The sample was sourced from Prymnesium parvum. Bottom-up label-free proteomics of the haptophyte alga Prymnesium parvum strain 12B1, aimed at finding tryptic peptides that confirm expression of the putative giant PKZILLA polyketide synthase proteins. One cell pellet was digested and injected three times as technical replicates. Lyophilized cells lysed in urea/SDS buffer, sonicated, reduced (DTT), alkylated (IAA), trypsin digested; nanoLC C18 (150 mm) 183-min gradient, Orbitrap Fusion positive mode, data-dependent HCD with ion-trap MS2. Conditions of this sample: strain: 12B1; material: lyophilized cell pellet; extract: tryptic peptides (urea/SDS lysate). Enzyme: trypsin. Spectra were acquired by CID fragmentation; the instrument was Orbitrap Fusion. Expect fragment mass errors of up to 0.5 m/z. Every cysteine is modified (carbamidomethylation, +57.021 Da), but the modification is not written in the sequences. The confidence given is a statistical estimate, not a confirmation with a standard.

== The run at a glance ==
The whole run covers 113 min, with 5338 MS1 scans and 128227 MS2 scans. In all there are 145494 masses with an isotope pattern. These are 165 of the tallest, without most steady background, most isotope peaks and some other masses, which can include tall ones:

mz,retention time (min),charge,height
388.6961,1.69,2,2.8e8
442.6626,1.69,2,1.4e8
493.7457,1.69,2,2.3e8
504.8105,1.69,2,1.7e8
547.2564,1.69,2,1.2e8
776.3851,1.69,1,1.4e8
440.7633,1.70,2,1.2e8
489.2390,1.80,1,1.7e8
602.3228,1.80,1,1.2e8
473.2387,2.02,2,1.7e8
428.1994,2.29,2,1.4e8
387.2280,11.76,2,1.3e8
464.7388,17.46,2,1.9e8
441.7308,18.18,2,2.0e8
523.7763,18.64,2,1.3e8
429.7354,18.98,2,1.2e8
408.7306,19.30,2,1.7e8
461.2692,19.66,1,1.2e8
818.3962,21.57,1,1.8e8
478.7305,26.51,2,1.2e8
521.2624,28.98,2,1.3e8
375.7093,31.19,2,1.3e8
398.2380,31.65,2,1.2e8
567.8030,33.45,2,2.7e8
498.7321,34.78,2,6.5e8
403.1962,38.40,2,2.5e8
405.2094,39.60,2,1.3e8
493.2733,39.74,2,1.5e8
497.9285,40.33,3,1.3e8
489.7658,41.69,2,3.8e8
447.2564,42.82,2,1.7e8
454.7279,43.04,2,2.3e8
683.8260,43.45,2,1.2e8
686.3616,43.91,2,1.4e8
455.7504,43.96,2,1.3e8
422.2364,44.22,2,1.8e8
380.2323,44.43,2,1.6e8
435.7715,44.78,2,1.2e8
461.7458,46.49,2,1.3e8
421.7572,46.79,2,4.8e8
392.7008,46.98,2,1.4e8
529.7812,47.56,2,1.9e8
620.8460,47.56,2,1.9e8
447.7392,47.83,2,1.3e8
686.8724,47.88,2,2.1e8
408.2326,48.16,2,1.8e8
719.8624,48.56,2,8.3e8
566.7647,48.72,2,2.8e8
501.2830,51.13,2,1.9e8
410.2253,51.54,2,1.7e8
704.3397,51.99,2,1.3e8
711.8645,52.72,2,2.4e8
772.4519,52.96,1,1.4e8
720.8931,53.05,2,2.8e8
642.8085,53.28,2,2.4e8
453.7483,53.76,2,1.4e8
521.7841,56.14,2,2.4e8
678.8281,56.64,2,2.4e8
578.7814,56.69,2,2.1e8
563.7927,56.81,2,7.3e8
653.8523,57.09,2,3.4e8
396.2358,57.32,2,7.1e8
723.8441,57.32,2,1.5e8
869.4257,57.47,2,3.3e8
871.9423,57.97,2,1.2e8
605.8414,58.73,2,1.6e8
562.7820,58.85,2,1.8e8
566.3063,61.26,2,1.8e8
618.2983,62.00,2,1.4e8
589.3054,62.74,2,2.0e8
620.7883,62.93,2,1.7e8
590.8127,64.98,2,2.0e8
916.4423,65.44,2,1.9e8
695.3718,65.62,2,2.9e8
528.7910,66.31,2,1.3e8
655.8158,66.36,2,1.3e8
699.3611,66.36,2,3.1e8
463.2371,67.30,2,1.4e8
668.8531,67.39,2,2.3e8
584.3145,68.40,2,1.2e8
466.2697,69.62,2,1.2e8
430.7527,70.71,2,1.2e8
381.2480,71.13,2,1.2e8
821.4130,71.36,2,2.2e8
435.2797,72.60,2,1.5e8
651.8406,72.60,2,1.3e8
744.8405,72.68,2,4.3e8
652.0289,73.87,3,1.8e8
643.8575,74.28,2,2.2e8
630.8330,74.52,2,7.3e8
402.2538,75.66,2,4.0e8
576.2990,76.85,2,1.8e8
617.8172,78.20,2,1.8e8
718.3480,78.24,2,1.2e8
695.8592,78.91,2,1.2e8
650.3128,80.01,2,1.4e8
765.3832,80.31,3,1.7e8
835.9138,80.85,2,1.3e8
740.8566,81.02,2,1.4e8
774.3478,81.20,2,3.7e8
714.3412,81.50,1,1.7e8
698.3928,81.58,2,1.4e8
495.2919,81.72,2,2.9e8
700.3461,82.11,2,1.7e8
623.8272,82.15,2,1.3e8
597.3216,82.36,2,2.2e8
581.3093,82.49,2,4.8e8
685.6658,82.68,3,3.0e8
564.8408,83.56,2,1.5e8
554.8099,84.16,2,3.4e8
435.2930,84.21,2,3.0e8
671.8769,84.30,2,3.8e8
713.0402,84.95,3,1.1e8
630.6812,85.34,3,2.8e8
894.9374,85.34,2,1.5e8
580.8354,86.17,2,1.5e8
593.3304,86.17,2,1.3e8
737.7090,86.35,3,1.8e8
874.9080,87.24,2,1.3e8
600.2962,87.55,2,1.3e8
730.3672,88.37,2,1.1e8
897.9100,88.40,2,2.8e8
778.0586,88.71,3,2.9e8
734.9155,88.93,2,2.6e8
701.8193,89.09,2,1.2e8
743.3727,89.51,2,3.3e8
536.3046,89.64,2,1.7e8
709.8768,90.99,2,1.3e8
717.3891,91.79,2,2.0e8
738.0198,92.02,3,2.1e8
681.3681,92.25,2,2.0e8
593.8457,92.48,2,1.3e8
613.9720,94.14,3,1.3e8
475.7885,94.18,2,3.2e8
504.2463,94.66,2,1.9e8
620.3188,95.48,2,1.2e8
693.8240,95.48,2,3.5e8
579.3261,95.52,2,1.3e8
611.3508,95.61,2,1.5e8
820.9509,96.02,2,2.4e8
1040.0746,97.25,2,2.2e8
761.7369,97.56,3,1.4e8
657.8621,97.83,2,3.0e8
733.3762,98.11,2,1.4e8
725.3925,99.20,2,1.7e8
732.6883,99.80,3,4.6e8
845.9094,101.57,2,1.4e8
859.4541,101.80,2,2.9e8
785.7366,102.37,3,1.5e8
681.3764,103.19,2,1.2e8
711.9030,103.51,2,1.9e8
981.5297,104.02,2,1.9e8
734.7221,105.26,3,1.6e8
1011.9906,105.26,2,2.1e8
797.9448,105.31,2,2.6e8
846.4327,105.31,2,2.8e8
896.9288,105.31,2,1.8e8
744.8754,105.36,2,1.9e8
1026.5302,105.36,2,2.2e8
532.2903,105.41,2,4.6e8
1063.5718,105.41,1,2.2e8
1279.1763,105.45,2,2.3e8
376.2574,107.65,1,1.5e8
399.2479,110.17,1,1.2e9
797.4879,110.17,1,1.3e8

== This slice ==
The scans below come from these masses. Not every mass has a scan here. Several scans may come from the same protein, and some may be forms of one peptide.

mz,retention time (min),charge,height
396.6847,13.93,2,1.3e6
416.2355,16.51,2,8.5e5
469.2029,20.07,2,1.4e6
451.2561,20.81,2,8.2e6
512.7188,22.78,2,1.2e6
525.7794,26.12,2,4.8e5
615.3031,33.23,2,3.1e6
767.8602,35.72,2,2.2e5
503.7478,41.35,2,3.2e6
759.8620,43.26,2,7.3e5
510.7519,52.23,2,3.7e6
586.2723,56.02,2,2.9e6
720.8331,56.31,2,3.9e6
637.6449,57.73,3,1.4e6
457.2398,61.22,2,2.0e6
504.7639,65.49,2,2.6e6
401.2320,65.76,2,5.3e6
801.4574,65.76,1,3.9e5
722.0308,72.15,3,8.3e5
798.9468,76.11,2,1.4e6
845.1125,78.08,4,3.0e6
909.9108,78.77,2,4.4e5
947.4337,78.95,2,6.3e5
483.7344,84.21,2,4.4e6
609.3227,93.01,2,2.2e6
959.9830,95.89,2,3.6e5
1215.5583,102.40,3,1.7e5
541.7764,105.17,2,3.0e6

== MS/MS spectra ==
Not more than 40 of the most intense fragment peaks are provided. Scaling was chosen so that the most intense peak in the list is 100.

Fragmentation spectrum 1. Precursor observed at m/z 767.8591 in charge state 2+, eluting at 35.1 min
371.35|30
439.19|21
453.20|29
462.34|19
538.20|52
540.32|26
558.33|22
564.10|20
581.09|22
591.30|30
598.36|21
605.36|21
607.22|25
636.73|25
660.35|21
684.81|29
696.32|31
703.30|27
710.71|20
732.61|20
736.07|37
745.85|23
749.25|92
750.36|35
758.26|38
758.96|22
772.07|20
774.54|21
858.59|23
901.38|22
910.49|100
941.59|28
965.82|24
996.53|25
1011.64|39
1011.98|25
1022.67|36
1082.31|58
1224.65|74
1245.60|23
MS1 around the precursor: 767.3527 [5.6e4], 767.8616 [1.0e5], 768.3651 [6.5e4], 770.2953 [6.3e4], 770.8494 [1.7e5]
Ions assigned: y10 at 910.49; y11 +T at 1011.64; y12 +A at 1082.31; y14 +AA at 1224.65; b4 at 453.20; b6-H2O at 607.22; p-H2O++ at 758.96
Peptide call: YM[Oxidation]AAATPAGADGTPPK, 90%

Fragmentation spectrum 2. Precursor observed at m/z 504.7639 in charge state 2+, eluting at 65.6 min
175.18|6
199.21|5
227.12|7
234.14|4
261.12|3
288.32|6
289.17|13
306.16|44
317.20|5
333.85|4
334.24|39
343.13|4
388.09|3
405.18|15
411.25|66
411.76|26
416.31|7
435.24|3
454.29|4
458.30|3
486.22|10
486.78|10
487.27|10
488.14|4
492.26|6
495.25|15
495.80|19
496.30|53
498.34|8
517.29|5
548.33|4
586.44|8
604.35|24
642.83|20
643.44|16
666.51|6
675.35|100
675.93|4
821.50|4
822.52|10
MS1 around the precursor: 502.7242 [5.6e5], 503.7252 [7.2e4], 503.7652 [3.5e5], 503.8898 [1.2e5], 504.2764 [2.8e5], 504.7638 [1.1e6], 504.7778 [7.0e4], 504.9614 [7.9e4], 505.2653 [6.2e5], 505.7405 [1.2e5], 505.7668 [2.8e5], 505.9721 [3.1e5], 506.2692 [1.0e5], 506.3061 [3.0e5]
Ions assigned: y1 +R at 175.18; y2 +I at 288.32; y3 +Q at 416.31; y4 +T at 517.29; y5 +S at 604.35; y6 +A at 675.35; y7 +F at 822.52; y7++ at 411.76; b2 +WF at 334.24; b3 +A at 405.18; b4 +S at 492.26; y5-H2O at 586.44; b2-NH3 at 317.20; a2 at 306.16; p-H2O++ at 495.80
Peptide call: WFASTQIR, 99%

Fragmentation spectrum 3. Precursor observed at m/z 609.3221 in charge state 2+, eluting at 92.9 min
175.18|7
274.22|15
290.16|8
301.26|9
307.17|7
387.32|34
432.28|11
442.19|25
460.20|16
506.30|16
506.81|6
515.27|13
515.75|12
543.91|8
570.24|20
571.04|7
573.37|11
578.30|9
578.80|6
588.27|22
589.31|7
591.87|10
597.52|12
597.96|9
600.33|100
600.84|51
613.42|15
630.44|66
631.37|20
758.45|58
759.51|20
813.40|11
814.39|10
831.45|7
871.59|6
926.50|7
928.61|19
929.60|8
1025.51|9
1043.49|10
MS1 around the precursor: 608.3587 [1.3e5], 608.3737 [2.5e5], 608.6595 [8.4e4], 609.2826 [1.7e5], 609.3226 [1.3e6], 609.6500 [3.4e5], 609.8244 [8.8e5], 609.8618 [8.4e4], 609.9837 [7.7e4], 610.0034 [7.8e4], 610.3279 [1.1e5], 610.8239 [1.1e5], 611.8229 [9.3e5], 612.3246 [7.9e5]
Ions assigned: y1 +R at 175.18; y2 +V at 274.22; y3 +L at 387.32; y4 +W at 573.37; y5 +G at 630.44; y6 +Q at 758.45; y7 +L at 871.59; y8 +G at 928.61; y9++ +T at 515.27; y10++ +G at 543.91; b3 +MGT at 290.16; b5 +GL at 460.20; b6 +Q at 588.27; b8 +GW at 831.45; b10 +LV at 1043.49; y5-NH3 at 613.42; y9-H2O++ at 506.30; b5-H2O at 442.19; b6-H2O at 570.24; b8-H2O at 813.40; b9-H2O at 926.50; b10-H2O at 1025.51; a5 at 432.28; p-H2O++ at 600.33; b6-H2O isotope at 571.04; b6 isotope at 589.31; y5 isotope at 631.37; y6 isotope at 759.51; y8 isotope at 929.60
Peptide call: MGTGLQGWLVR, 99%

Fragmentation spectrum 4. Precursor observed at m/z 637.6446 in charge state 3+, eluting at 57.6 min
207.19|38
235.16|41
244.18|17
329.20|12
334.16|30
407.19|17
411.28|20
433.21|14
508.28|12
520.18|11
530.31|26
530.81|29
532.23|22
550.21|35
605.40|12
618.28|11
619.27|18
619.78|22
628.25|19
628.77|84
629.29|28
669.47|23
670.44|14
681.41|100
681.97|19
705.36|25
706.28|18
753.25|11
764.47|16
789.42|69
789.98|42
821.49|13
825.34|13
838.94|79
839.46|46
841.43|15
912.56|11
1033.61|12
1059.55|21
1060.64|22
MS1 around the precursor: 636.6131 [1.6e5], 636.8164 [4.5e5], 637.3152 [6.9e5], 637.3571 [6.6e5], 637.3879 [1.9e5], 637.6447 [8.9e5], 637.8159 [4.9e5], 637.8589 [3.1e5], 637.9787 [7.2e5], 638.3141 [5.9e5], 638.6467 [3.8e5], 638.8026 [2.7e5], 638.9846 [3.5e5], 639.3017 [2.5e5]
Ions assigned: y2 +PK at 244.18; y3 +Y at 407.19; y4 +T at 508.28; y7 +GAQ at 764.47; y8 +G at 821.49; y8++ at 411.28; y10++ +SM at 520.18; y13++ +PKP at 681.41; y15++ +SE at 789.42; y16++ +V at 838.94; y17++ +F at 912.56; b2 +SF at 235.16; b3 +V at 334.16; b5 +SE at 550.21; b15++ at 753.25; y5-H2O at 618.28; b5-H2O at 532.23; b16-H2O++ at 825.34; a2 at 207.19; y5-NH3 or a6 at 619.27; b6-H2O or b13-H2O++ at 629.29
Peptide call: SFVSEPKPSMGGAQTYPK, 99%

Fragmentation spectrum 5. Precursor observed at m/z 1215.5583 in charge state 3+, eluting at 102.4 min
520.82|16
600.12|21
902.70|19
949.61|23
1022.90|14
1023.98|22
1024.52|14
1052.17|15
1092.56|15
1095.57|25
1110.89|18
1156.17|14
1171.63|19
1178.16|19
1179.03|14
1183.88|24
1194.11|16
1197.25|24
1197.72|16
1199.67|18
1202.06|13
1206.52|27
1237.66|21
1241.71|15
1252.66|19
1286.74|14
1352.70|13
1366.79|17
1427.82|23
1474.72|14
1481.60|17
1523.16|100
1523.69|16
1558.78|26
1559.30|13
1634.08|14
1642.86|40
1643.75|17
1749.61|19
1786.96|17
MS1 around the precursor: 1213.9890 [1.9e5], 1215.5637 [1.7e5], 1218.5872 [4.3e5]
Ions assigned: y14 at 1427.82; y19++ at 949.61; y25++ at 1237.66; y30++ at 1523.16; y31++ +A at 1558.78; y33++ +PA at 1642.86; b7 at 600.12; b11 at 1024.52; b12 +F at 1171.63; y24-H2O++ at 1178.16; b28-H2O++ or y27-H2O++ at 1366.79; b15 or y29++ at 1474.72
Peptide call: SSADPAAPVVEFTSDSADKLASASCSTPYVASDAAAK, 90%

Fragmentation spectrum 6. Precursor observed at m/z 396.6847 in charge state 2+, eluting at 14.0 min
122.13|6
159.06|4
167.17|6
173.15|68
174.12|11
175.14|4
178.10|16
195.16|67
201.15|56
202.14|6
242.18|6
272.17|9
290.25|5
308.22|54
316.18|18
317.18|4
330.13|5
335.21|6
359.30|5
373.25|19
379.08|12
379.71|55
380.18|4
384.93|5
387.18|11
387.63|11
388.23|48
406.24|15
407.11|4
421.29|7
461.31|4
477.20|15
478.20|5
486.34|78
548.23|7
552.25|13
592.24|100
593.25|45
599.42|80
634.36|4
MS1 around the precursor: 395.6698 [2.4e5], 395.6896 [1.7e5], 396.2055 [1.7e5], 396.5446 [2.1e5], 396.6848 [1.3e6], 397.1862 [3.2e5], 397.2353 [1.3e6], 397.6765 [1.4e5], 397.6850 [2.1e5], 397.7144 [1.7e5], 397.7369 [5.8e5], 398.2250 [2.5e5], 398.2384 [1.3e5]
Ions assigned: y1 +R at 175.14; y2 +C at 335.21; y3 +A at 406.24; y4 +A at 477.20; y5 +D at 592.24; b2 +SL at 201.15; b3 +D at 316.18; b4 +A at 387.18; a2 at 173.15; a4 at 359.30; p-H2O++ at 387.63; y3 isotope at 407.11; y4 isotope at 478.20; y5 isotope at 593.25
Peptide call: SLDAACR, 99%

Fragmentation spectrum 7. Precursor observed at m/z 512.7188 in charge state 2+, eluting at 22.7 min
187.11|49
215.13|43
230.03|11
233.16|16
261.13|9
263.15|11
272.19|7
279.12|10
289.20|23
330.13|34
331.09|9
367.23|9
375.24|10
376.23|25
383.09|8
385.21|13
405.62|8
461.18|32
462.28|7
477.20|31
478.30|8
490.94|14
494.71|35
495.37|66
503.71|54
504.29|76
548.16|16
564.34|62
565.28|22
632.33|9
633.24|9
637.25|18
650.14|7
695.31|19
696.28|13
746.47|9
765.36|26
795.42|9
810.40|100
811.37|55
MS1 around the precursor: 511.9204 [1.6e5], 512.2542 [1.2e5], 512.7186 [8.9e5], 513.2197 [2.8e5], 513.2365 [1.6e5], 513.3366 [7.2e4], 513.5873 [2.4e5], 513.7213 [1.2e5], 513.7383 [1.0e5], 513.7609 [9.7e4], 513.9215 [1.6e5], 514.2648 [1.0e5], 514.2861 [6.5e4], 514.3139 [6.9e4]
Ions assigned: y3 +GGR at 289.20; y4 +S at 376.23; y5 +T at 477.20; y6 +S at 564.34; y7 +M at 695.31; y8 +D at 810.40; y8++ at 405.62; b2 +DV at 215.13; b3 +D at 330.13; b4 +M at 461.18; b5 +S at 548.16; y3-NH3 at 272.19; a2 at 187.11; a8 at 765.36; p-H2O++ at 503.71; b4 isotope at 462.28; y5 isotope at 478.30; y6 isotope at 565.28; y8 isotope at 811.37
Peptide call: DVDMSTSGGR, 99%

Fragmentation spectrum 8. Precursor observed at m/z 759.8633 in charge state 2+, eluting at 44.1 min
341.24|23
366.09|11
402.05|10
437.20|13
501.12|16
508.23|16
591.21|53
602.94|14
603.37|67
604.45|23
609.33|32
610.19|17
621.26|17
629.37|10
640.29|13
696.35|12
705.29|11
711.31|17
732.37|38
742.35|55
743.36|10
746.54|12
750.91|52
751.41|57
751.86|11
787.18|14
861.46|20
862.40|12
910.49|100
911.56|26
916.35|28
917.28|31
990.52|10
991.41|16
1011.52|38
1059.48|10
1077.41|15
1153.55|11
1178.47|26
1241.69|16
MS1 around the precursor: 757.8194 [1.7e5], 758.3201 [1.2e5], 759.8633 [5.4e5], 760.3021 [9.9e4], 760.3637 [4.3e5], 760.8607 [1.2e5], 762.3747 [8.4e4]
Against scan 1, the neutral mass is about 15.99 Da lighter. Recurring here: that scan's y10 and y11. Shifted by that mass: that scan's b4 to 437.20.
Ions assigned: y3 +PPK at 341.24; y8 at 742.35; y10 +PA at 910.49; y11 +T at 1011.52; y13 +AA at 1153.55; b3 +YMA at 366.09; b4 +A at 437.20; b5 +A at 508.23; b6 +T at 609.33; b12 at 1077.41; b13 +T at 1178.47; b6-H2O at 591.21; b12-H2O at 1059.48; p-H2O++ at 750.91; b6 isotope at 610.19; y8 isotope at 743.36; y10 isotope at 911.56
Peptide call: YMAAATPAGADGTPPK, 90%

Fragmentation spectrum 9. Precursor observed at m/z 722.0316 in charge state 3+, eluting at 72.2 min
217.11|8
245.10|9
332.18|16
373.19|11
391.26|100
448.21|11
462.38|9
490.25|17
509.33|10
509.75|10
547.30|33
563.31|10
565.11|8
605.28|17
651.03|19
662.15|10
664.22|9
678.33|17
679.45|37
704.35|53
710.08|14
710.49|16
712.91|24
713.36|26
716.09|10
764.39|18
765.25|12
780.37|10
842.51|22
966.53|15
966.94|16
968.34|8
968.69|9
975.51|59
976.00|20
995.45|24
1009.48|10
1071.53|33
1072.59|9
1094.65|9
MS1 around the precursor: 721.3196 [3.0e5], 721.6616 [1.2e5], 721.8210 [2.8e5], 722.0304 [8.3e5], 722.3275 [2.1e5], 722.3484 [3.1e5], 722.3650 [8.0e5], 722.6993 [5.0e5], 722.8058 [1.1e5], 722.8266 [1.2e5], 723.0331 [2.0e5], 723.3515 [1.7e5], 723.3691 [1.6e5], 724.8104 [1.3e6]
Ions assigned: y3 +ANK at 332.18; y6 +YAI at 679.45; y7 +Y at 842.51; y9++ +NH at 547.30; y10++ +D at 605.28; y16++ at 975.51; y16+++ at 651.03; b9 at 1071.53; b11++ +NH at 662.15; b17++ at 1009.48; y16-H2O++ at 966.53; b6-NH3 at 713.36; p-H2O+++ at 716.09; b9 isotope at 1072.59
Peptide call: TIEEEKLIDNHYYAIANK, 90%

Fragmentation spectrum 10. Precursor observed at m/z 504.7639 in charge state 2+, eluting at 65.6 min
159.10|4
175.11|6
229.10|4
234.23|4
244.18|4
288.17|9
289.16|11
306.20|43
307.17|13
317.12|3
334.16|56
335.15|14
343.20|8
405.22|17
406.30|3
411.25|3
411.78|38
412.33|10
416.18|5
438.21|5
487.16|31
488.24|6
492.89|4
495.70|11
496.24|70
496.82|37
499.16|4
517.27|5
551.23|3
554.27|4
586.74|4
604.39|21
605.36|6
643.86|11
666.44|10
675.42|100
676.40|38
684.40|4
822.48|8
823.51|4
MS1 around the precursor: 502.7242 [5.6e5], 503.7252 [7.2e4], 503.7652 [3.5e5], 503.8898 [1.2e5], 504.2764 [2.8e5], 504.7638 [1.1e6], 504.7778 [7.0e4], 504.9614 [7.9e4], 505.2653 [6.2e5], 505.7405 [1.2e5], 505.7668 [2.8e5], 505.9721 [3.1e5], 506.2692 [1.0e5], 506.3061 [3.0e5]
Same precursor as scan 2 and at about the same time. Shared peaks include that scan's y1, y2, y3, y4, y5, y6, y7 and y7++.
Ions assigned: y1 +R at 175.11; y2 +I at 288.17; y3 +Q at 416.18; y4 +T at 517.27; y5 +S at 604.39; y6 +A at 675.42; y7 +F at 822.48; y7++ at 411.78; b2 +WF at 334.16; b3 +A at 405.22; b2-NH3 at 317.12; a2 at 306.20; p-H2O++ at 496.24; b3 isotope at 406.30; y5 isotope at 605.36; y6 isotope at 676.40; y7 isotope at 823.51
Peptide call: WFASTQIR, 99%

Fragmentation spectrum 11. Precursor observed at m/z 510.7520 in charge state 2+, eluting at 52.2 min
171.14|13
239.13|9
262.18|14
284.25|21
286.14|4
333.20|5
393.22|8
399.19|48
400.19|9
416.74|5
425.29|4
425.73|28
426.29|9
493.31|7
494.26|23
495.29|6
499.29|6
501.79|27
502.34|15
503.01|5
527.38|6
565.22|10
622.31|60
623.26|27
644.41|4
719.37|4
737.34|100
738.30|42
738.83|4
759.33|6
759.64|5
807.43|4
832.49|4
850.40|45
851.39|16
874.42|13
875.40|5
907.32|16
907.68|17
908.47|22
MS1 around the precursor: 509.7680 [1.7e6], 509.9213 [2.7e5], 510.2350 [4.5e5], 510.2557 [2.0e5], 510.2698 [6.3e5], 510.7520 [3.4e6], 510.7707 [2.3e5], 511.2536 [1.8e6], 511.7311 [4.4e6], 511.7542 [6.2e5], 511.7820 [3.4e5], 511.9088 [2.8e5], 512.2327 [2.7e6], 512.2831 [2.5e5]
Ions assigned: y2 +DK at 262.18; y3 +M at 393.22; y4 +T at 494.26; y5 +A at 565.22; y6 +G at 622.31; y7 +D at 737.34; y8 +I at 850.40; y8++ at 425.73; y9 +G at 907.32; b2 +LG at 171.14; b3 +I at 284.25; b4 +D at 399.19; b6 +GA at 527.38; b8 +TM at 759.33; b9 +D at 874.42; y7-H2O at 719.37; y8-H2O at 832.49; y8-H2O++ at 416.74; a6 at 499.29; p-H2O++ at 501.79; b4 isotope at 400.19; y4 isotope at 495.29; y6 isotope at 623.26; y7 isotope at 738.30; y8 isotope at 851.39; b9 isotope at 875.40
Peptide call: LGIDGATMDK, 99%

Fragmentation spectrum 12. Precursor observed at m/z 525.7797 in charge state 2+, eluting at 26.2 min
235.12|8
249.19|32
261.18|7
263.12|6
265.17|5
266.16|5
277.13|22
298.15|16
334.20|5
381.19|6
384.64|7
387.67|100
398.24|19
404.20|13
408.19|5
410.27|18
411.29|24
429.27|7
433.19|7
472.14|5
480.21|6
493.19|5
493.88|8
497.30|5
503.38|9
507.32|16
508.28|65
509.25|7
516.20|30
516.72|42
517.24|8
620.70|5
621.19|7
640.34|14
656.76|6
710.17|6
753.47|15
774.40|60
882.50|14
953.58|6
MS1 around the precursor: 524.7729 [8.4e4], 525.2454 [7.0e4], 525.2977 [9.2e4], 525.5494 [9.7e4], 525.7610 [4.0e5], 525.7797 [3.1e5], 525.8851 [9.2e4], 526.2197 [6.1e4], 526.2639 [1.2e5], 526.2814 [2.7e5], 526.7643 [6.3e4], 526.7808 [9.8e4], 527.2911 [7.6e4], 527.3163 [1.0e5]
Ions assigned: y2 +NK at 261.18; y4 +PA at 429.27; y6 +NP at 640.34; y7 +L at 753.47; y8 +E at 882.50; y9 +A at 953.58; b3 +PAE at 298.15; b4 +L at 411.29; b5-H2O at 507.32; b5-NH3 at 508.28; a5 at 497.30; p-H2O++ at 516.72
Peptide call: PAELNPPANK, 99%

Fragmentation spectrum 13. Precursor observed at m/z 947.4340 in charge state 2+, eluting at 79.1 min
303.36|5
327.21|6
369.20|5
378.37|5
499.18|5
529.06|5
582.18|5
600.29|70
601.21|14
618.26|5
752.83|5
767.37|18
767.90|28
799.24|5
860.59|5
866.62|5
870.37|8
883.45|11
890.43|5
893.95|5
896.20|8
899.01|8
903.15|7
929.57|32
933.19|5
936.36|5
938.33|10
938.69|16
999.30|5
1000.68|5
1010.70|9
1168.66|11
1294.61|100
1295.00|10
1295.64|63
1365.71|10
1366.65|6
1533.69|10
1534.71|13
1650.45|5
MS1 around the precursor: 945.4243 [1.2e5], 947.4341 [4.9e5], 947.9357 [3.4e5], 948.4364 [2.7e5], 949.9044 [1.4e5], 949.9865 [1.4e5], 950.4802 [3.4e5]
Ions assigned: y8 at 870.37; y9 +E at 999.30; y12 +PVV at 1294.61; y13 +A at 1365.71; y15 +PA at 1533.69; y15++ at 767.37; y17++ +AD at 860.59; b6 at 529.06; b7 +A at 600.29; b7-H2O at 582.18; p-H2O++ at 938.69; b7 isotope at 601.21; y13 isotope at 1366.65
Peptide call: SSADPAAPVVEFTSDSADK, 90%

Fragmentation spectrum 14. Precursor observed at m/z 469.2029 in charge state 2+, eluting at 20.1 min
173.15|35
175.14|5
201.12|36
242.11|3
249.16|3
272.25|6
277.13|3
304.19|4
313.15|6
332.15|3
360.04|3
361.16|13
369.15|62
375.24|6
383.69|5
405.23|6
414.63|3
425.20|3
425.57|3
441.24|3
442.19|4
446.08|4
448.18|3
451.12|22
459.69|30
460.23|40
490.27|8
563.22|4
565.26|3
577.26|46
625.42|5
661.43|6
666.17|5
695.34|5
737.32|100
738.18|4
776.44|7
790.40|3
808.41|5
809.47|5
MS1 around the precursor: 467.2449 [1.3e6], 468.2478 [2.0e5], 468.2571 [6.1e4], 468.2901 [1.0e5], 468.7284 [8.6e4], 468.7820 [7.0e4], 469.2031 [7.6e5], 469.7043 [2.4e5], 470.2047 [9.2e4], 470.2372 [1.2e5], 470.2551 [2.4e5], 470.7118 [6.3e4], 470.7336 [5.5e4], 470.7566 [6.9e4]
Ions assigned: y1 +R at 175.14; y2 +E at 304.19; y3 +A at 375.24; y4 +D at 490.27; y5 +S at 577.26; y6 +C at 737.32; y6++ at 369.15; b2 +SL at 201.12; b3 +C at 361.16; b4 +S at 448.18; b5 +D at 563.22; a2 at 173.15; p-H2O++ at 460.23; y6 isotope at 738.18
Peptide call: SLCSDAER, 99%

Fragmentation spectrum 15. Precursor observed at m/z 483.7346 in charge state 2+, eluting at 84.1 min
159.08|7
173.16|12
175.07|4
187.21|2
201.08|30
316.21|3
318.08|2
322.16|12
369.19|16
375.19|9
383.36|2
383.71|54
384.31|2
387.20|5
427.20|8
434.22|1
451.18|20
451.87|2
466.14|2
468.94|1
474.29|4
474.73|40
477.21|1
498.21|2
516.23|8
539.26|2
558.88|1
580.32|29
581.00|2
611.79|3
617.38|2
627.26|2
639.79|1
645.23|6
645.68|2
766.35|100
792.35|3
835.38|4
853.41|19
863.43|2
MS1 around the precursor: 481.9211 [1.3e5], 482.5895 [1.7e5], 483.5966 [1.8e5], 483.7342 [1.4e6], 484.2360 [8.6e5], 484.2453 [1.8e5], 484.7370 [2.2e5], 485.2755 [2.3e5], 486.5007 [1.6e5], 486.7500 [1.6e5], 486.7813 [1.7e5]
Ions assigned: y1 +R at 175.07; y2 +F at 322.16; y3 +E at 451.18; y4 +E at 580.32; y5 +W at 766.35; y5++ at 383.71; y6 +S at 853.41; y6++ at 427.20; b2 +LS at 201.08; b3 +W at 387.20; b4 +E at 516.23; b5 +E at 645.23; b6 +F at 792.35; y6-H2O at 835.38; b3-H2O at 369.19; b4-H2O at 498.21; b5-H2O at 627.26; a2 at 173.16; p-H2O++ at 474.73; imm. W at 159.08
Peptide call: LSWEEFR, 99%

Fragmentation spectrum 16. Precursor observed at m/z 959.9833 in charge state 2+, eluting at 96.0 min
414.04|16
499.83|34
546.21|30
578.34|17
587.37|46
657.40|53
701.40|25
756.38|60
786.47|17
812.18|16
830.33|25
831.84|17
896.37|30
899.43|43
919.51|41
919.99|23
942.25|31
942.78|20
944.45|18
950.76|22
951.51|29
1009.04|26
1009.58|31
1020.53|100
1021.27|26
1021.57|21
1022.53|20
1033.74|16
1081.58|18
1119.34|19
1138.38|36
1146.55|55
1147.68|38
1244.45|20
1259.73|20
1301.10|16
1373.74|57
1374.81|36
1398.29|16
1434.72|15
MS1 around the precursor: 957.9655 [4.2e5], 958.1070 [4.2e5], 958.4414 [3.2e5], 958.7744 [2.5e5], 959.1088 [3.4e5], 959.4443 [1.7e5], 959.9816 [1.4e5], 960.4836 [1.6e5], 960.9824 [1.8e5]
Ions assigned: y6 at 657.40; y7 +V at 756.38; y8 +Y at 919.51; y10 +NL at 1146.55; y11 +L at 1259.73; y12 +N at 1373.74; b5 at 546.21; p-H2O++ at 950.76; y10 isotope at 1147.68; y12 isotope at 1374.81
Peptide call: ATNCVNLNLYVNELGPK, 90%

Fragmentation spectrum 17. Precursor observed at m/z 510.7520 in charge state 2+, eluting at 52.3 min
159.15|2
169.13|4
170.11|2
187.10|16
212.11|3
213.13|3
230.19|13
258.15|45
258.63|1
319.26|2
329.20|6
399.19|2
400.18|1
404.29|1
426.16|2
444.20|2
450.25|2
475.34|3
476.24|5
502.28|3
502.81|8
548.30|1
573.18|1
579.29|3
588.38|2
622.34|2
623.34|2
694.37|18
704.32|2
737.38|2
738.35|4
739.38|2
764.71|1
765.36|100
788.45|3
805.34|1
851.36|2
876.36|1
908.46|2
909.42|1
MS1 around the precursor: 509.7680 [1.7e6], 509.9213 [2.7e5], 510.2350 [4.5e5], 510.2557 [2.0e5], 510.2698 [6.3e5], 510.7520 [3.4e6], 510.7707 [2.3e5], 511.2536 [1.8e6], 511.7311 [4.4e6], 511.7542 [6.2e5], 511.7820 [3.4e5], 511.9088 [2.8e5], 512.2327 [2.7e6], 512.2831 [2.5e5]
Ions assigned: y7 at 737.38; y4-H2O at 476.24
Peptide call: LGIDGATMDK, 90%

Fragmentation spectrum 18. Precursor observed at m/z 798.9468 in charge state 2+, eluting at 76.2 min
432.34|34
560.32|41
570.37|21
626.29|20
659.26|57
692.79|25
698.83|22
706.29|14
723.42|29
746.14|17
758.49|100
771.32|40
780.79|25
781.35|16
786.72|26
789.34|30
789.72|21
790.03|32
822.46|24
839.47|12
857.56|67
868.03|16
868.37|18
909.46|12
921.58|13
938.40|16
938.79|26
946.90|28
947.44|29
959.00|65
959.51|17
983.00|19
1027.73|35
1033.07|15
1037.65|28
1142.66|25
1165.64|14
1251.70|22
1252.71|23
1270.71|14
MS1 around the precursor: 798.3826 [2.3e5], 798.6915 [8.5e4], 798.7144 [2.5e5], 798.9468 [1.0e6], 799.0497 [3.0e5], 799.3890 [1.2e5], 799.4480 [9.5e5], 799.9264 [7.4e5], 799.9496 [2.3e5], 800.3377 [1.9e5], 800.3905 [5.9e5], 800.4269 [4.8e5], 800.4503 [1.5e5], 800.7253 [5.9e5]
Ions assigned: y4 at 432.34; y5 +Q at 560.32; y6 +V at 659.26; y7 +V at 758.49; y8 +V at 857.56; y10 +GL at 1027.73; y11 +D at 1142.66; y12 +Q at 1270.71; b5 at 570.37; b8 +GLV at 839.47; b10 +VV at 1037.65; b11 +Q at 1165.64; y12-H2O at 1252.71; b7-NH3 at 723.42; b8-NH3 at 822.46; b9-NH3 at 921.58; p-H2O++ at 790.03
Peptide call: VLNQDGLVVVQGEVK, 99%

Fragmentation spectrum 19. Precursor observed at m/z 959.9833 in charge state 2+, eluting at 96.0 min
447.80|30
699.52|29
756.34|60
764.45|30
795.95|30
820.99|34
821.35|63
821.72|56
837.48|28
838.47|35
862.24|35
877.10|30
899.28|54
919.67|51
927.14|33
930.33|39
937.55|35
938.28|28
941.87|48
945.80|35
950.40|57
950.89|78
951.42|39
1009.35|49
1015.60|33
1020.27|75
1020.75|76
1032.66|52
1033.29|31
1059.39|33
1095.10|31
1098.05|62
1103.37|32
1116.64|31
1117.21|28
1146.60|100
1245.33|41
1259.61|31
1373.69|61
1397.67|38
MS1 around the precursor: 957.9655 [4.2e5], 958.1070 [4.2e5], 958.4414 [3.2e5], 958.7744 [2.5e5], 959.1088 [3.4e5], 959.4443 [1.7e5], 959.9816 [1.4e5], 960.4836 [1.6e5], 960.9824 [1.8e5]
Same precursor as scan 16 and at about the same time. The peaks in common include that scan's y7, y8, y10, y11 and y12.
Ions assigned: y7 at 756.34; y8 +Y at 919.67; y9 +L at 1032.66; y10 +N at 1146.60; y11 +L at 1259.61; y12 +N at 1373.69; p-H2O++ at 950.89
Peptide call: ATNCVNLNLYVNELGPK, 90%

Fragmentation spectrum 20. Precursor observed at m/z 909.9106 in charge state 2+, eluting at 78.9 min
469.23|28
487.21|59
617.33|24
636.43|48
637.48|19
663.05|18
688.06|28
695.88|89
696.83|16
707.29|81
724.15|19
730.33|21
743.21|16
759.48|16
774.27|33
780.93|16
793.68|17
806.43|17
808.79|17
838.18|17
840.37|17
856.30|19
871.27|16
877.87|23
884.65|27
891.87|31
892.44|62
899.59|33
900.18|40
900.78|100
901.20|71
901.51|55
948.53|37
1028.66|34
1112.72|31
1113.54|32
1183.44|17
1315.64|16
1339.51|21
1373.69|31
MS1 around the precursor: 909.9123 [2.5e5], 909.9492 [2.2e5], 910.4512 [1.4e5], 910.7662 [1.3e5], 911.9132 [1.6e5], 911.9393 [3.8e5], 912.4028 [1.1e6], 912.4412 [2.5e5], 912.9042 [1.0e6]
Ions assigned: y5 at 636.43; y6 +A at 707.29; y7 +V at 806.43; y9 +AA at 948.53; y13 at 1373.69; b7 at 743.21; b8 +Q at 871.27; b11 +AAV at 1112.72; b12 +A at 1183.44; p-H2O++ at 900.78; y5 isotope at 637.48
Peptide call: DESNPEAQAAVANFEAR, 90%

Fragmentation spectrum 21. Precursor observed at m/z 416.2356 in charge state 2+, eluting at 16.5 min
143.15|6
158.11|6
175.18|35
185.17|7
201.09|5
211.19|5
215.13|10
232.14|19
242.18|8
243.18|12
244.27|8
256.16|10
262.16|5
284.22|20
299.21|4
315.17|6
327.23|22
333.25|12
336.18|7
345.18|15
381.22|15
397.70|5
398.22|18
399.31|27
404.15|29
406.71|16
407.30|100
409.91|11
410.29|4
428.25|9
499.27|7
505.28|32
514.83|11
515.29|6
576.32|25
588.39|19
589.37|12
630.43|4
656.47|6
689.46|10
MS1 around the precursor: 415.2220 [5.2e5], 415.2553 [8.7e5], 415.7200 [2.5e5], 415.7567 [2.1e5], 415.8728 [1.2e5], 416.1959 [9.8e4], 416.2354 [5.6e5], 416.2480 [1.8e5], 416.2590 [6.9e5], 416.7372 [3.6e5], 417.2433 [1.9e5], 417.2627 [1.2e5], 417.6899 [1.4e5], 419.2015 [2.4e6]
Ions assigned: y1 +R at 175.18; y2 +S at 262.16; y3 +A at 333.25; y4 +A at 404.15; y5 +T at 505.28; y6 +A at 576.32; y7 +L at 689.46; y7++ at 345.18; b2 +AA at 143.15; b3 +L at 256.16; b4 +A at 327.23; b5 +T at 428.25; b6 +A at 499.27; y1-NH3 at 158.11; y3-H2O at 315.17; y7-H2O++ at 336.18; b5-H2O at 410.29; a4 at 299.21; p-H2O++ at 407.30
Peptide call: AALATAASR, 99%

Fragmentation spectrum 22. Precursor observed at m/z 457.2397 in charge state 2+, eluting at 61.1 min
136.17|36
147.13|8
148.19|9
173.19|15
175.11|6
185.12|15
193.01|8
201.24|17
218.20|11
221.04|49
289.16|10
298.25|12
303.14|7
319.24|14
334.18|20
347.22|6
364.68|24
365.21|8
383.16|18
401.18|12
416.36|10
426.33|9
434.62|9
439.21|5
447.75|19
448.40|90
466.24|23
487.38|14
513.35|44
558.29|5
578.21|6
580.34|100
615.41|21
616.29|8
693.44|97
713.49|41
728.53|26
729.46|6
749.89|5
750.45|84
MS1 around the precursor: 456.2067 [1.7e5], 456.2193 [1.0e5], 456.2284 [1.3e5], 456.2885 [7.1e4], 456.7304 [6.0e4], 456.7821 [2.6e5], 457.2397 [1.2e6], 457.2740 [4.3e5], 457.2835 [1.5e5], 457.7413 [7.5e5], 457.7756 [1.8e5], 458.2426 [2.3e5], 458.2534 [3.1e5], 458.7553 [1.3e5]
Ions assigned: y1 +K at 147.13; y2 +A at 218.20; y3 +T at 319.24; y4 +F at 466.24; y5 +N at 580.34; y6 +I at 693.44; y6++ at 347.22; y7 +G at 750.45; b2 +YG at 221.04; b3 +I at 334.18; y2-NH3 at 201.24; b5-NH3 at 578.21; a2 at 193.01; p-H2O++ at 448.40
Peptide call: YGINFTAK, 99%

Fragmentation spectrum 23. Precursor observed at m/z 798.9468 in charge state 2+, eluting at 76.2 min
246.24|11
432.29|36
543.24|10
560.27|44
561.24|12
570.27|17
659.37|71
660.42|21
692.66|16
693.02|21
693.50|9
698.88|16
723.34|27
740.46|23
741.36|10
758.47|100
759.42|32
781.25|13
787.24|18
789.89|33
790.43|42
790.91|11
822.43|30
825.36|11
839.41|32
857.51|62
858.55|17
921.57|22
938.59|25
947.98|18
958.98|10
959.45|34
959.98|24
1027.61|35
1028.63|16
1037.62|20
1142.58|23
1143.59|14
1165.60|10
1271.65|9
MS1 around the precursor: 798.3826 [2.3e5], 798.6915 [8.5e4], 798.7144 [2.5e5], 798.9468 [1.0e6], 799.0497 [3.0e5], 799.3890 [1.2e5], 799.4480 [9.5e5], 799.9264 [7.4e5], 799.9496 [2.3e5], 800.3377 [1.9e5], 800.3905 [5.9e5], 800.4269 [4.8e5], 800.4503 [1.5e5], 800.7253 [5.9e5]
Same precursor as scan 18 and at about the same time. Shared peaks include that scan's b11, y4, y5, y6, y7, y8, y10 and y11.
Ions assigned: y2 +VK at 246.24; y4 +GE at 432.29; y5 +Q at 560.27; y6 +V at 659.37; y7 +V at 758.47; y8 +V at 857.51; y10 +GL at 1027.61; y11 +D at 1142.58; y13++ +NQ at 693.02; b5 at 570.27; b8 +GLV at 839.41; b9 +V at 938.59; b10 +V at 1037.62; b11 +Q at 1165.60; y5-NH3 at 543.24; b7-NH3 at 723.34; b8-NH3 at 822.43; b9-NH3 at 921.57; b7 or y7-H2O at 740.46; p-H2O++ at 790.43; y5 isotope at 561.24; y6 isotope at 660.42; y7 isotope at 759.42; y8 isotope at 858.55; y10 isotope at 1028.63; y11 isotope at 1143.59
Peptide call: VLNQDGLVVVQGEVK, 99%

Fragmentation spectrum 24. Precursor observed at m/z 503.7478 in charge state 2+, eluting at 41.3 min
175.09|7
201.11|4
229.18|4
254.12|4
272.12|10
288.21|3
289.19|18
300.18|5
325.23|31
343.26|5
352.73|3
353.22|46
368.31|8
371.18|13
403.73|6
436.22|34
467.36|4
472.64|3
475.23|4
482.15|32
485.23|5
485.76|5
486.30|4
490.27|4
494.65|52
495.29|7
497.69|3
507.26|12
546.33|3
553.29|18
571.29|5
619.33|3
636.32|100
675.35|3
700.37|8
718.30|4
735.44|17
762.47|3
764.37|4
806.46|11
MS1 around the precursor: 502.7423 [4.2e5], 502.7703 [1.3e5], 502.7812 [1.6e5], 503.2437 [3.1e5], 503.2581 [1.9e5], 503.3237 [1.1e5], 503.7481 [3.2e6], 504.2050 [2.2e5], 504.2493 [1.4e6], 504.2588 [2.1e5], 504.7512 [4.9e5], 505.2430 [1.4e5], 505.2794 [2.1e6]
Ions assigned: y1 +R at 175.09; y2 +N at 289.19; y3 +F at 436.22; y4 +A at 507.26; y5 +E at 636.32; y6 +V at 735.44; y6++ at 368.31; y7 +A at 806.46; y7++ at 403.73; b2 +EA at 201.11; b3 +A at 272.12; b4 +V at 371.18; b6 +EA at 571.29; b7 +F at 718.30; y4-NH3 at 490.27; y5-NH3 at 619.33; b4-H2O at 353.22; b5-H2O at 482.15; b6-H2O at 553.29; b7-H2O at 700.37; p-H2O++ at 494.65
Peptide call: EAAVEAFNR, 99%

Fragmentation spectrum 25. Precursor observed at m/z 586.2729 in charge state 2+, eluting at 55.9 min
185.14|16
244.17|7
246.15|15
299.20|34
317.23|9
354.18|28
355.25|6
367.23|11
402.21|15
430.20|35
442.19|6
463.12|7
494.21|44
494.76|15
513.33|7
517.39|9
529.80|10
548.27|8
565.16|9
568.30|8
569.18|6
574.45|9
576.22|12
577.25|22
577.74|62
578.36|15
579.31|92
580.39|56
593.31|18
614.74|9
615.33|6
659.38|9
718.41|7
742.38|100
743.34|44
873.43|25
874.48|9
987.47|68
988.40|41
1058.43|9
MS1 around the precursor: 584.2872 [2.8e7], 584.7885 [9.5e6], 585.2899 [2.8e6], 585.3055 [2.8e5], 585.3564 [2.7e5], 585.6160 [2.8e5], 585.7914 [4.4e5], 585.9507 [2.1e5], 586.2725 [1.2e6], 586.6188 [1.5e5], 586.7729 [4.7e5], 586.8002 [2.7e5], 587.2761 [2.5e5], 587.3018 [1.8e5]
Ions assigned: y3 +GYK at 367.23; y5 +PD at 579.31; y6 +Y at 742.38; y7 +M at 873.43; y8 +N at 987.47; y8++ at 494.21; y9 +A at 1058.43; y9++ at 529.80; b2 +LA at 185.14; b3 +N at 299.20; b4 +M at 430.20; b5 +Y at 593.31; b5-NH3 at 576.22; a4 at 402.21; p-H2O++ at 577.25; y6 isotope at 743.34; y7 isotope at 874.48; y8 isotope at 988.40
Peptide call: LANMYPDGYK, 99%

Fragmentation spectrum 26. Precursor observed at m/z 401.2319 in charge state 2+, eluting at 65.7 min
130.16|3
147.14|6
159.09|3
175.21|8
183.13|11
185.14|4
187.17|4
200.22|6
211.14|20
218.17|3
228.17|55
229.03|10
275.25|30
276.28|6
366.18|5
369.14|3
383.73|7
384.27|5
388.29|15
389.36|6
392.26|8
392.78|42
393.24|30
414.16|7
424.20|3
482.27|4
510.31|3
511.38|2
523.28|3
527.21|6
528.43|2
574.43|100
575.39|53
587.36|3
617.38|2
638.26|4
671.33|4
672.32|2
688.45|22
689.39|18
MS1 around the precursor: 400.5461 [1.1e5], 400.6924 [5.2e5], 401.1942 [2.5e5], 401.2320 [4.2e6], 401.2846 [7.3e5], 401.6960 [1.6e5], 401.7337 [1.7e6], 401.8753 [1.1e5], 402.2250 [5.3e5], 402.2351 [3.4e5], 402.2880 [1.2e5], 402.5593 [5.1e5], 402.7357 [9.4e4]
Ions assigned: y1 +K at 147.14; y2 +A at 218.17; y3 +G at 275.25; y4 +L at 388.29; y5 +W at 574.43; y6 +N at 688.45; b2 +LN at 228.17; b3 +W at 414.16; b4 +L at 527.21; y1-NH3 at 130.16; y6-NH3 at 671.33; b2-NH3 at 211.14; b4-NH3 at 510.31; b6-NH3 at 638.26; p-H2O++ at 392.26; imm. W at 159.09; y6-NH3 isotope at 672.32
Peptide call: LNWLGAK, 99%

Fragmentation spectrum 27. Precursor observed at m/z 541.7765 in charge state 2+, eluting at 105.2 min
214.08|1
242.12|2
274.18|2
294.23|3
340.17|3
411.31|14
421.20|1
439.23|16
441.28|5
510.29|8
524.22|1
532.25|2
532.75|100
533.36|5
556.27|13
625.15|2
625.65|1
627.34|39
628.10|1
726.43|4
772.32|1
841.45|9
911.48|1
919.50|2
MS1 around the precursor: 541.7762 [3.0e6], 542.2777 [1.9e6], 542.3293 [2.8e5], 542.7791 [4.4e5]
Ions assigned: y2 +FK at 294.23; y3 +F at 441.28; y4 +D at 556.27; y5 +A at 627.34; y6 +V at 726.43; y7 +D at 841.45; b2 +QL at 242.12; b3-NH3 at 340.17; b4-NH3 at 439.23; b5-NH3 at 510.29; b8-NH3 at 919.50; p-H2O++ at 532.75
Peptide call: QLDVADFFK, 99%

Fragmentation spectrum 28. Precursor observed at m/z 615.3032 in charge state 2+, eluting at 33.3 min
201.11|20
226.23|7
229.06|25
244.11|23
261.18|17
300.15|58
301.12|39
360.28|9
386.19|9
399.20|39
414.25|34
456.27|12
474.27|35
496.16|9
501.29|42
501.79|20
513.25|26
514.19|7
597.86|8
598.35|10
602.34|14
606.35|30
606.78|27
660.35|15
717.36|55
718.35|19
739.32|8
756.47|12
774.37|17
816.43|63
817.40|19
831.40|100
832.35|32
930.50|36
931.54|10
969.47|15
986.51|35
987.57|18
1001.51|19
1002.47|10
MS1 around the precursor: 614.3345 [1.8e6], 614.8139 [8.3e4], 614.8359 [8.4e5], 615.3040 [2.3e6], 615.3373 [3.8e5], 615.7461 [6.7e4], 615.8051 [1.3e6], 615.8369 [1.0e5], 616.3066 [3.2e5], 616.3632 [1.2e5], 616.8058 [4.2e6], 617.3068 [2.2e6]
Ions assigned: y4 at 474.27; y5 +Q at 602.34; y6 +D at 717.36; y7 +V at 816.43; y9 +GL at 986.51; b2 +NE at 244.11; b4 +GL at 414.25; b5 +V at 513.25; b7 +DQ at 756.47; y3-NH3 at 360.28; y9-NH3 at 969.47; b2-H2O at 226.23; b5-NH3 at 496.16; b7-NH3 at 739.32; a4 at 386.19; y4-H2O or y8-H2O++ at 456.27; p-H2O++ at 606.35; b5 isotope at 514.19; y6 isotope at 718.35; y7 isotope at 817.40; y9 isotope at 987.57
Peptide call: NEGLVDQPETK, 99%

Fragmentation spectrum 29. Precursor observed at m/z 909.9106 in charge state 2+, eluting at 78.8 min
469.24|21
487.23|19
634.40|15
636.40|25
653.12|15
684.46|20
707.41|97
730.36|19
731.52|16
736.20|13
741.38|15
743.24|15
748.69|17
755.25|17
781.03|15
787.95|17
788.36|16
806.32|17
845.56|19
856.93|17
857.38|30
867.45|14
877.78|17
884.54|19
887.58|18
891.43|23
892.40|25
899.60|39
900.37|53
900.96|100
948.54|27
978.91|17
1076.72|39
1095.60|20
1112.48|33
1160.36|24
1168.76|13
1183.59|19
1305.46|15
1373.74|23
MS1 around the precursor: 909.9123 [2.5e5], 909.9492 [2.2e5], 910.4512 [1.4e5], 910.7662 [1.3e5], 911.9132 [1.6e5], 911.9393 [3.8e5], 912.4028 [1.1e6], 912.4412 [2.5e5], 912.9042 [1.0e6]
Same precursor as scan 20 and at about the same time. Shared peaks include that scan's b7, b11, b12, y5, y6, y9 and y13.
Ions assigned: y5 at 636.40; y6 +A at 707.41; y9 +AAV at 948.54; y10 +Q at 1076.72; y13 +PEA at 1373.74; y15++ +SN at 787.95; b7 at 743.24; b11 at 1112.48; b12 +A at 1183.59; b11-NH3 at 1095.60; p-H2O++ at 900.96
Peptide call: DESNPEAQAAVANFEAR, 99%

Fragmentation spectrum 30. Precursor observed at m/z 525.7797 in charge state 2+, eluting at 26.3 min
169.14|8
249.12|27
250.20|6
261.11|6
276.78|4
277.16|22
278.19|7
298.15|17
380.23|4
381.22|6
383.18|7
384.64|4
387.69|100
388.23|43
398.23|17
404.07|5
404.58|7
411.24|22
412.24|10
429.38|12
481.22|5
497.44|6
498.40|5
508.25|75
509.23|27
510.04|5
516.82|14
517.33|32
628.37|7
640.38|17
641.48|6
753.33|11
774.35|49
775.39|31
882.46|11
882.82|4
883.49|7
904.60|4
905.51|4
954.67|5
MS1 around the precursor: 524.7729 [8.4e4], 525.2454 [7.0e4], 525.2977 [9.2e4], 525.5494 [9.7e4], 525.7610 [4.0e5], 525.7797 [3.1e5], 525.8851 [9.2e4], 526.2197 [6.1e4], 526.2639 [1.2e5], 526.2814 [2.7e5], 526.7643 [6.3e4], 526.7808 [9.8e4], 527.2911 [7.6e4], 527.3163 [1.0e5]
The same precursor as scan 12 and at about the same time. The peaks in common include scan 12's b3, b4, y2, y4, y6, y7 and y8.
Ions assigned: y2 +NK at 261.11; y4 +PA at 429.38; y6 +NP at 640.38; y7 +L at 753.33; y8 +E at 882.46; b2 +PA at 169.14; b3 +E at 298.15; b4 +L at 411.24; b9 at 904.60; b5-NH3 at 508.25; a4 at 383.18; p-H2O++ at 516.82; b5-NH3 isotope at 509.23; y6 isotope at 641.48
Peptide call: PAELNPPANK, 99%

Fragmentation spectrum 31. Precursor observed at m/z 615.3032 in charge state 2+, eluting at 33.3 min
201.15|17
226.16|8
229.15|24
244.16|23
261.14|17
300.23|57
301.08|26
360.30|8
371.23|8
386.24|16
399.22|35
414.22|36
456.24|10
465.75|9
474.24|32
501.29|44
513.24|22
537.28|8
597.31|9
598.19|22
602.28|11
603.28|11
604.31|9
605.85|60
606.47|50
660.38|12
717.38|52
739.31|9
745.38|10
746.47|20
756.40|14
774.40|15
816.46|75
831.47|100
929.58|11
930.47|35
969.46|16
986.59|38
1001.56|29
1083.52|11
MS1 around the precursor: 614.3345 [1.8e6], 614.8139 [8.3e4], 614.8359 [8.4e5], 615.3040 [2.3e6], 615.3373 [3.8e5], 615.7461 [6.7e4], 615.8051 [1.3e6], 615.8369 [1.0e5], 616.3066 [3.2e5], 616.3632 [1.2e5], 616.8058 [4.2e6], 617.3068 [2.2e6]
The same precursor as scan 28 and at about the same time. Recurring here: that scan's b4, b5, b7, y4, y5, y6, y7 and y9.
Ions assigned: y4 at 474.24; y5 +Q at 602.28; y6 +D at 717.38; y7 +V at 816.46; y8 +L at 929.58; y9 +G at 986.59; b2 +NE at 244.16; b4 +GL at 414.22; b5 +V at 513.24; b7 +DQ at 756.40; b10 +PET at 1083.52; y3-NH3 at 360.30; y9-NH3 at 969.46; b2-H2O at 226.16; b7-NH3 at 739.31; a4 at 386.24; y4-H2O or y8-H2O++ at 456.24; p-H2O++ at 605.85
Peptide call: NEGLVDQPETK, 99%

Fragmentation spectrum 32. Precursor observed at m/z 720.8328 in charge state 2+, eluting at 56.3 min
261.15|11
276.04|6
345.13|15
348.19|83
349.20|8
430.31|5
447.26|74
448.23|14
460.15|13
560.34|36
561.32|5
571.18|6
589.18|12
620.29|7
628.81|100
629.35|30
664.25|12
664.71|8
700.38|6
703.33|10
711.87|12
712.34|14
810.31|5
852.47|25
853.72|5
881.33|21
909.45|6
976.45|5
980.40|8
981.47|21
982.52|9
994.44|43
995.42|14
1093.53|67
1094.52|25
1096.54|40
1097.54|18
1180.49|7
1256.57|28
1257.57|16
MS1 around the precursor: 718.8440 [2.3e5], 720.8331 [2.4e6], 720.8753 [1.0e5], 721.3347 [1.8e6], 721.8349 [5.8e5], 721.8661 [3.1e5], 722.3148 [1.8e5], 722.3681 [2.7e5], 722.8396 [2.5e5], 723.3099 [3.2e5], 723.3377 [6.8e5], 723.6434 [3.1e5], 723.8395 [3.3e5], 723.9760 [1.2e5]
Ions assigned: y2 +NK at 261.15; y3 +S at 348.19; y4 +V at 447.26; y5 +I at 560.34; y7 +EY at 852.47; y8 +E at 981.47; y9 +D at 1096.54; y10 +C at 1256.57; y10++ at 628.81; y11++ +A at 664.25; b3 +LAC at 345.13; b4 +D at 460.15; b5 +E at 589.18; b7 +EY at 881.33; b8 +I at 994.44; b9 +V at 1093.53; b10 +S at 1180.49; y4-NH3 at 430.31; b5-H2O at 571.18; b6-H2O at 700.38; b8-H2O at 976.45; p-H2O++ at 711.87; y4 isotope at 448.23; y8 isotope at 982.52; b8 isotope at 995.42; b9 isotope at 1094.52; y9 isotope at 1097.54; y10 isotope at 1257.57
Peptide call: LACDEEYIVSNK, 99%

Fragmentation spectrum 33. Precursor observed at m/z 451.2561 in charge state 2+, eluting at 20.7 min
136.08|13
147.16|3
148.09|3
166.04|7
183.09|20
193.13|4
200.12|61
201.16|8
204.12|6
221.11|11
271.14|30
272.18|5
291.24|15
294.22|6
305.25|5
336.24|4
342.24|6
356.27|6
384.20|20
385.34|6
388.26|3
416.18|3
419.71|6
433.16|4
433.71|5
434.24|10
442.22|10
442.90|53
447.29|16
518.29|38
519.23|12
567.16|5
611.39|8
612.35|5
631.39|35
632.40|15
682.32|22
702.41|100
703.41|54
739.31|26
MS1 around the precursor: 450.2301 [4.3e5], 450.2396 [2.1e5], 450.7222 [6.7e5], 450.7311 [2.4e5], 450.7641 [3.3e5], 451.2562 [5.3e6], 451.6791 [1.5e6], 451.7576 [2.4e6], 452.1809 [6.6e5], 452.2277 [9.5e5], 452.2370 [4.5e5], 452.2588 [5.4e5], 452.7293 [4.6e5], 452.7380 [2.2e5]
Ions assigned: y1 +K at 147.16; y2 +G at 204.12; y3 +S at 291.24; y5 +GV at 447.29; y6 +A at 518.29; y7 +I at 631.39; y8 +A at 702.41; b2 +AQ at 200.12; b3 +A at 271.14; b4 +I at 384.20; b7 +AGV at 611.39; b2-NH3 at 183.09; a4 at 356.27; p-H2O++ at 442.22; b4 isotope at 385.34; y6 isotope at 519.23; y7 isotope at 632.40; y8 isotope at 703.41
Peptide call: AQAIAGVSGK, 99%

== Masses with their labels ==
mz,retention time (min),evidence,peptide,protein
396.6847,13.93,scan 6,SLDAACR,xanthine dehydrogenase (A0AB34ISG0)
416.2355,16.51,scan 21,AALATAASR,Uncharacterized protein (A0AB34ISP5)
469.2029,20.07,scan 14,SLCSDAER,xanthine dehydrogenase (A0AB34ISG0)
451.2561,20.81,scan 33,AQAIAGVSGK,Nucleoside-diphosphate kinase (A0AB34K7T1)
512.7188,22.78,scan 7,DVDMSTSGGR,xanthine dehydrogenase (A0AB34ISG0)
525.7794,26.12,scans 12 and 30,PAELNPPANK,Nucleoside-diphosphate kinase (A0AB34K7T1)
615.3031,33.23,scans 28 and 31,NEGLVDQPETK,Distal membrane arm assembly complex 2-like protein (A0AB34K2G3)
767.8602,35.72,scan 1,YM[Oxidation]AAATPAGADGTPPK,xanthine dehydrogenase (A0AB34ISG0)
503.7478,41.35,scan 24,EAAVEAFNR,xanthine dehydrogenase (A0AB34ISG0)
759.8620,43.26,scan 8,YMAAATPAGADGTPPK,xanthine dehydrogenase (A0AB34ISG0)
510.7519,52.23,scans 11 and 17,LGIDGATMDK,Nucleoside-diphosphate kinase (A0AB34K7T1)
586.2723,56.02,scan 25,LANMYPDGYK,xanthine dehydrogenase (A0AB34ISG0)
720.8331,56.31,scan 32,LACDEEYIVSNK,Distal membrane arm assembly complex 2-like protein (A0AB34K2G3)
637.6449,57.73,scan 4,SFVSEPKPSMGGAQTYPK,xanthine dehydrogenase (A0AB34ISG0)
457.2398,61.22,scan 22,YGINFTAK,xanthine dehydrogenase (A0AB34ISG0)
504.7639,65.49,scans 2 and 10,WFASTQIR,xanthine dehydrogenase (A0AB34ISG0)
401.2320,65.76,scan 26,LNWLGAK,Nucleoside-diphosphate kinase (A0AB34K7T1)
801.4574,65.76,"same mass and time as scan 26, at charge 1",LNWLGAK,Nucleoside-diphosphate kinase (A0AB34K7T1)
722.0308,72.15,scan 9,TIEEEKLIDNHYYAIANK,Nucleoside-diphosphate kinase (A0AB34K7T1)
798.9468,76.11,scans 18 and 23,VLNQDGLVVVQGEVK,xanthine dehydrogenase (A0AB34ISG0)
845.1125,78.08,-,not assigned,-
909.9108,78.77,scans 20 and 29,DESNPEAQAAVANFEAR,xanthine dehydrogenase (A0AB34ISG0)
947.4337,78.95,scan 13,SSADPAAPVVEFTSDSADK,xanthine dehydrogenase (A0AB34ISG0)
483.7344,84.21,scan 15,LSWEEFR,Nucleoside-diphosphate kinase (A0AB34K7T1)
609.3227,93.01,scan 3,MGTGLQGWLVR,xanthine dehydrogenase (A0AB34ISG0)
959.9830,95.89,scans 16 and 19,ATNCVNLNLYVNELGPK,Distal membrane arm assembly complex 2-like protein (A0AB34K2G3)
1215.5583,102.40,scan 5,SSADPAAPVVEFTSDSADKLASASCSTPYVASDAAAK,xanthine dehydrogenase (A0AB34ISG0)
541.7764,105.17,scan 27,QLDVADFFK,xanthine dehydrogenase (A0AB34ISG0)

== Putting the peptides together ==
- Scans 1, 2, 3, 4, 5, 6, 7, 8, 10, 13, 14, 18, 20, 22, 23, 24, 25, 27 and 29: 15 peptides of xanthine dehydrogenase (AB1Y20_010508, A0AB34ISG0). These scans cover residues 178-185, 203-239, 367-374, 414-422, 517-523, 590-607, 668-678, 798-812, 905-914, 921-936, 1024-1033, 1064-1072, 1088-1095 and 1438-1454 of its 1457 residues.
- Scans 9, 11, 12, 15, 17, 26, 30 and 33: 6 peptides of Nucleoside-diphosphate kinase (AB1Y20_009877, A0AB34K7T1). These scans cover residues 78-84, 139-145, 199-208, 254-271, 277-286 and 317-326 of its 375 residues.
- Scans 16, 19, 28, 31 and 32: 3 peptides of Distal membrane arm assembly complex 2-like protein (AB1Y20_015969, A0AB34K2G3). These scans cover residues 43-54, 78-94 and 201-211 of its 255 residues.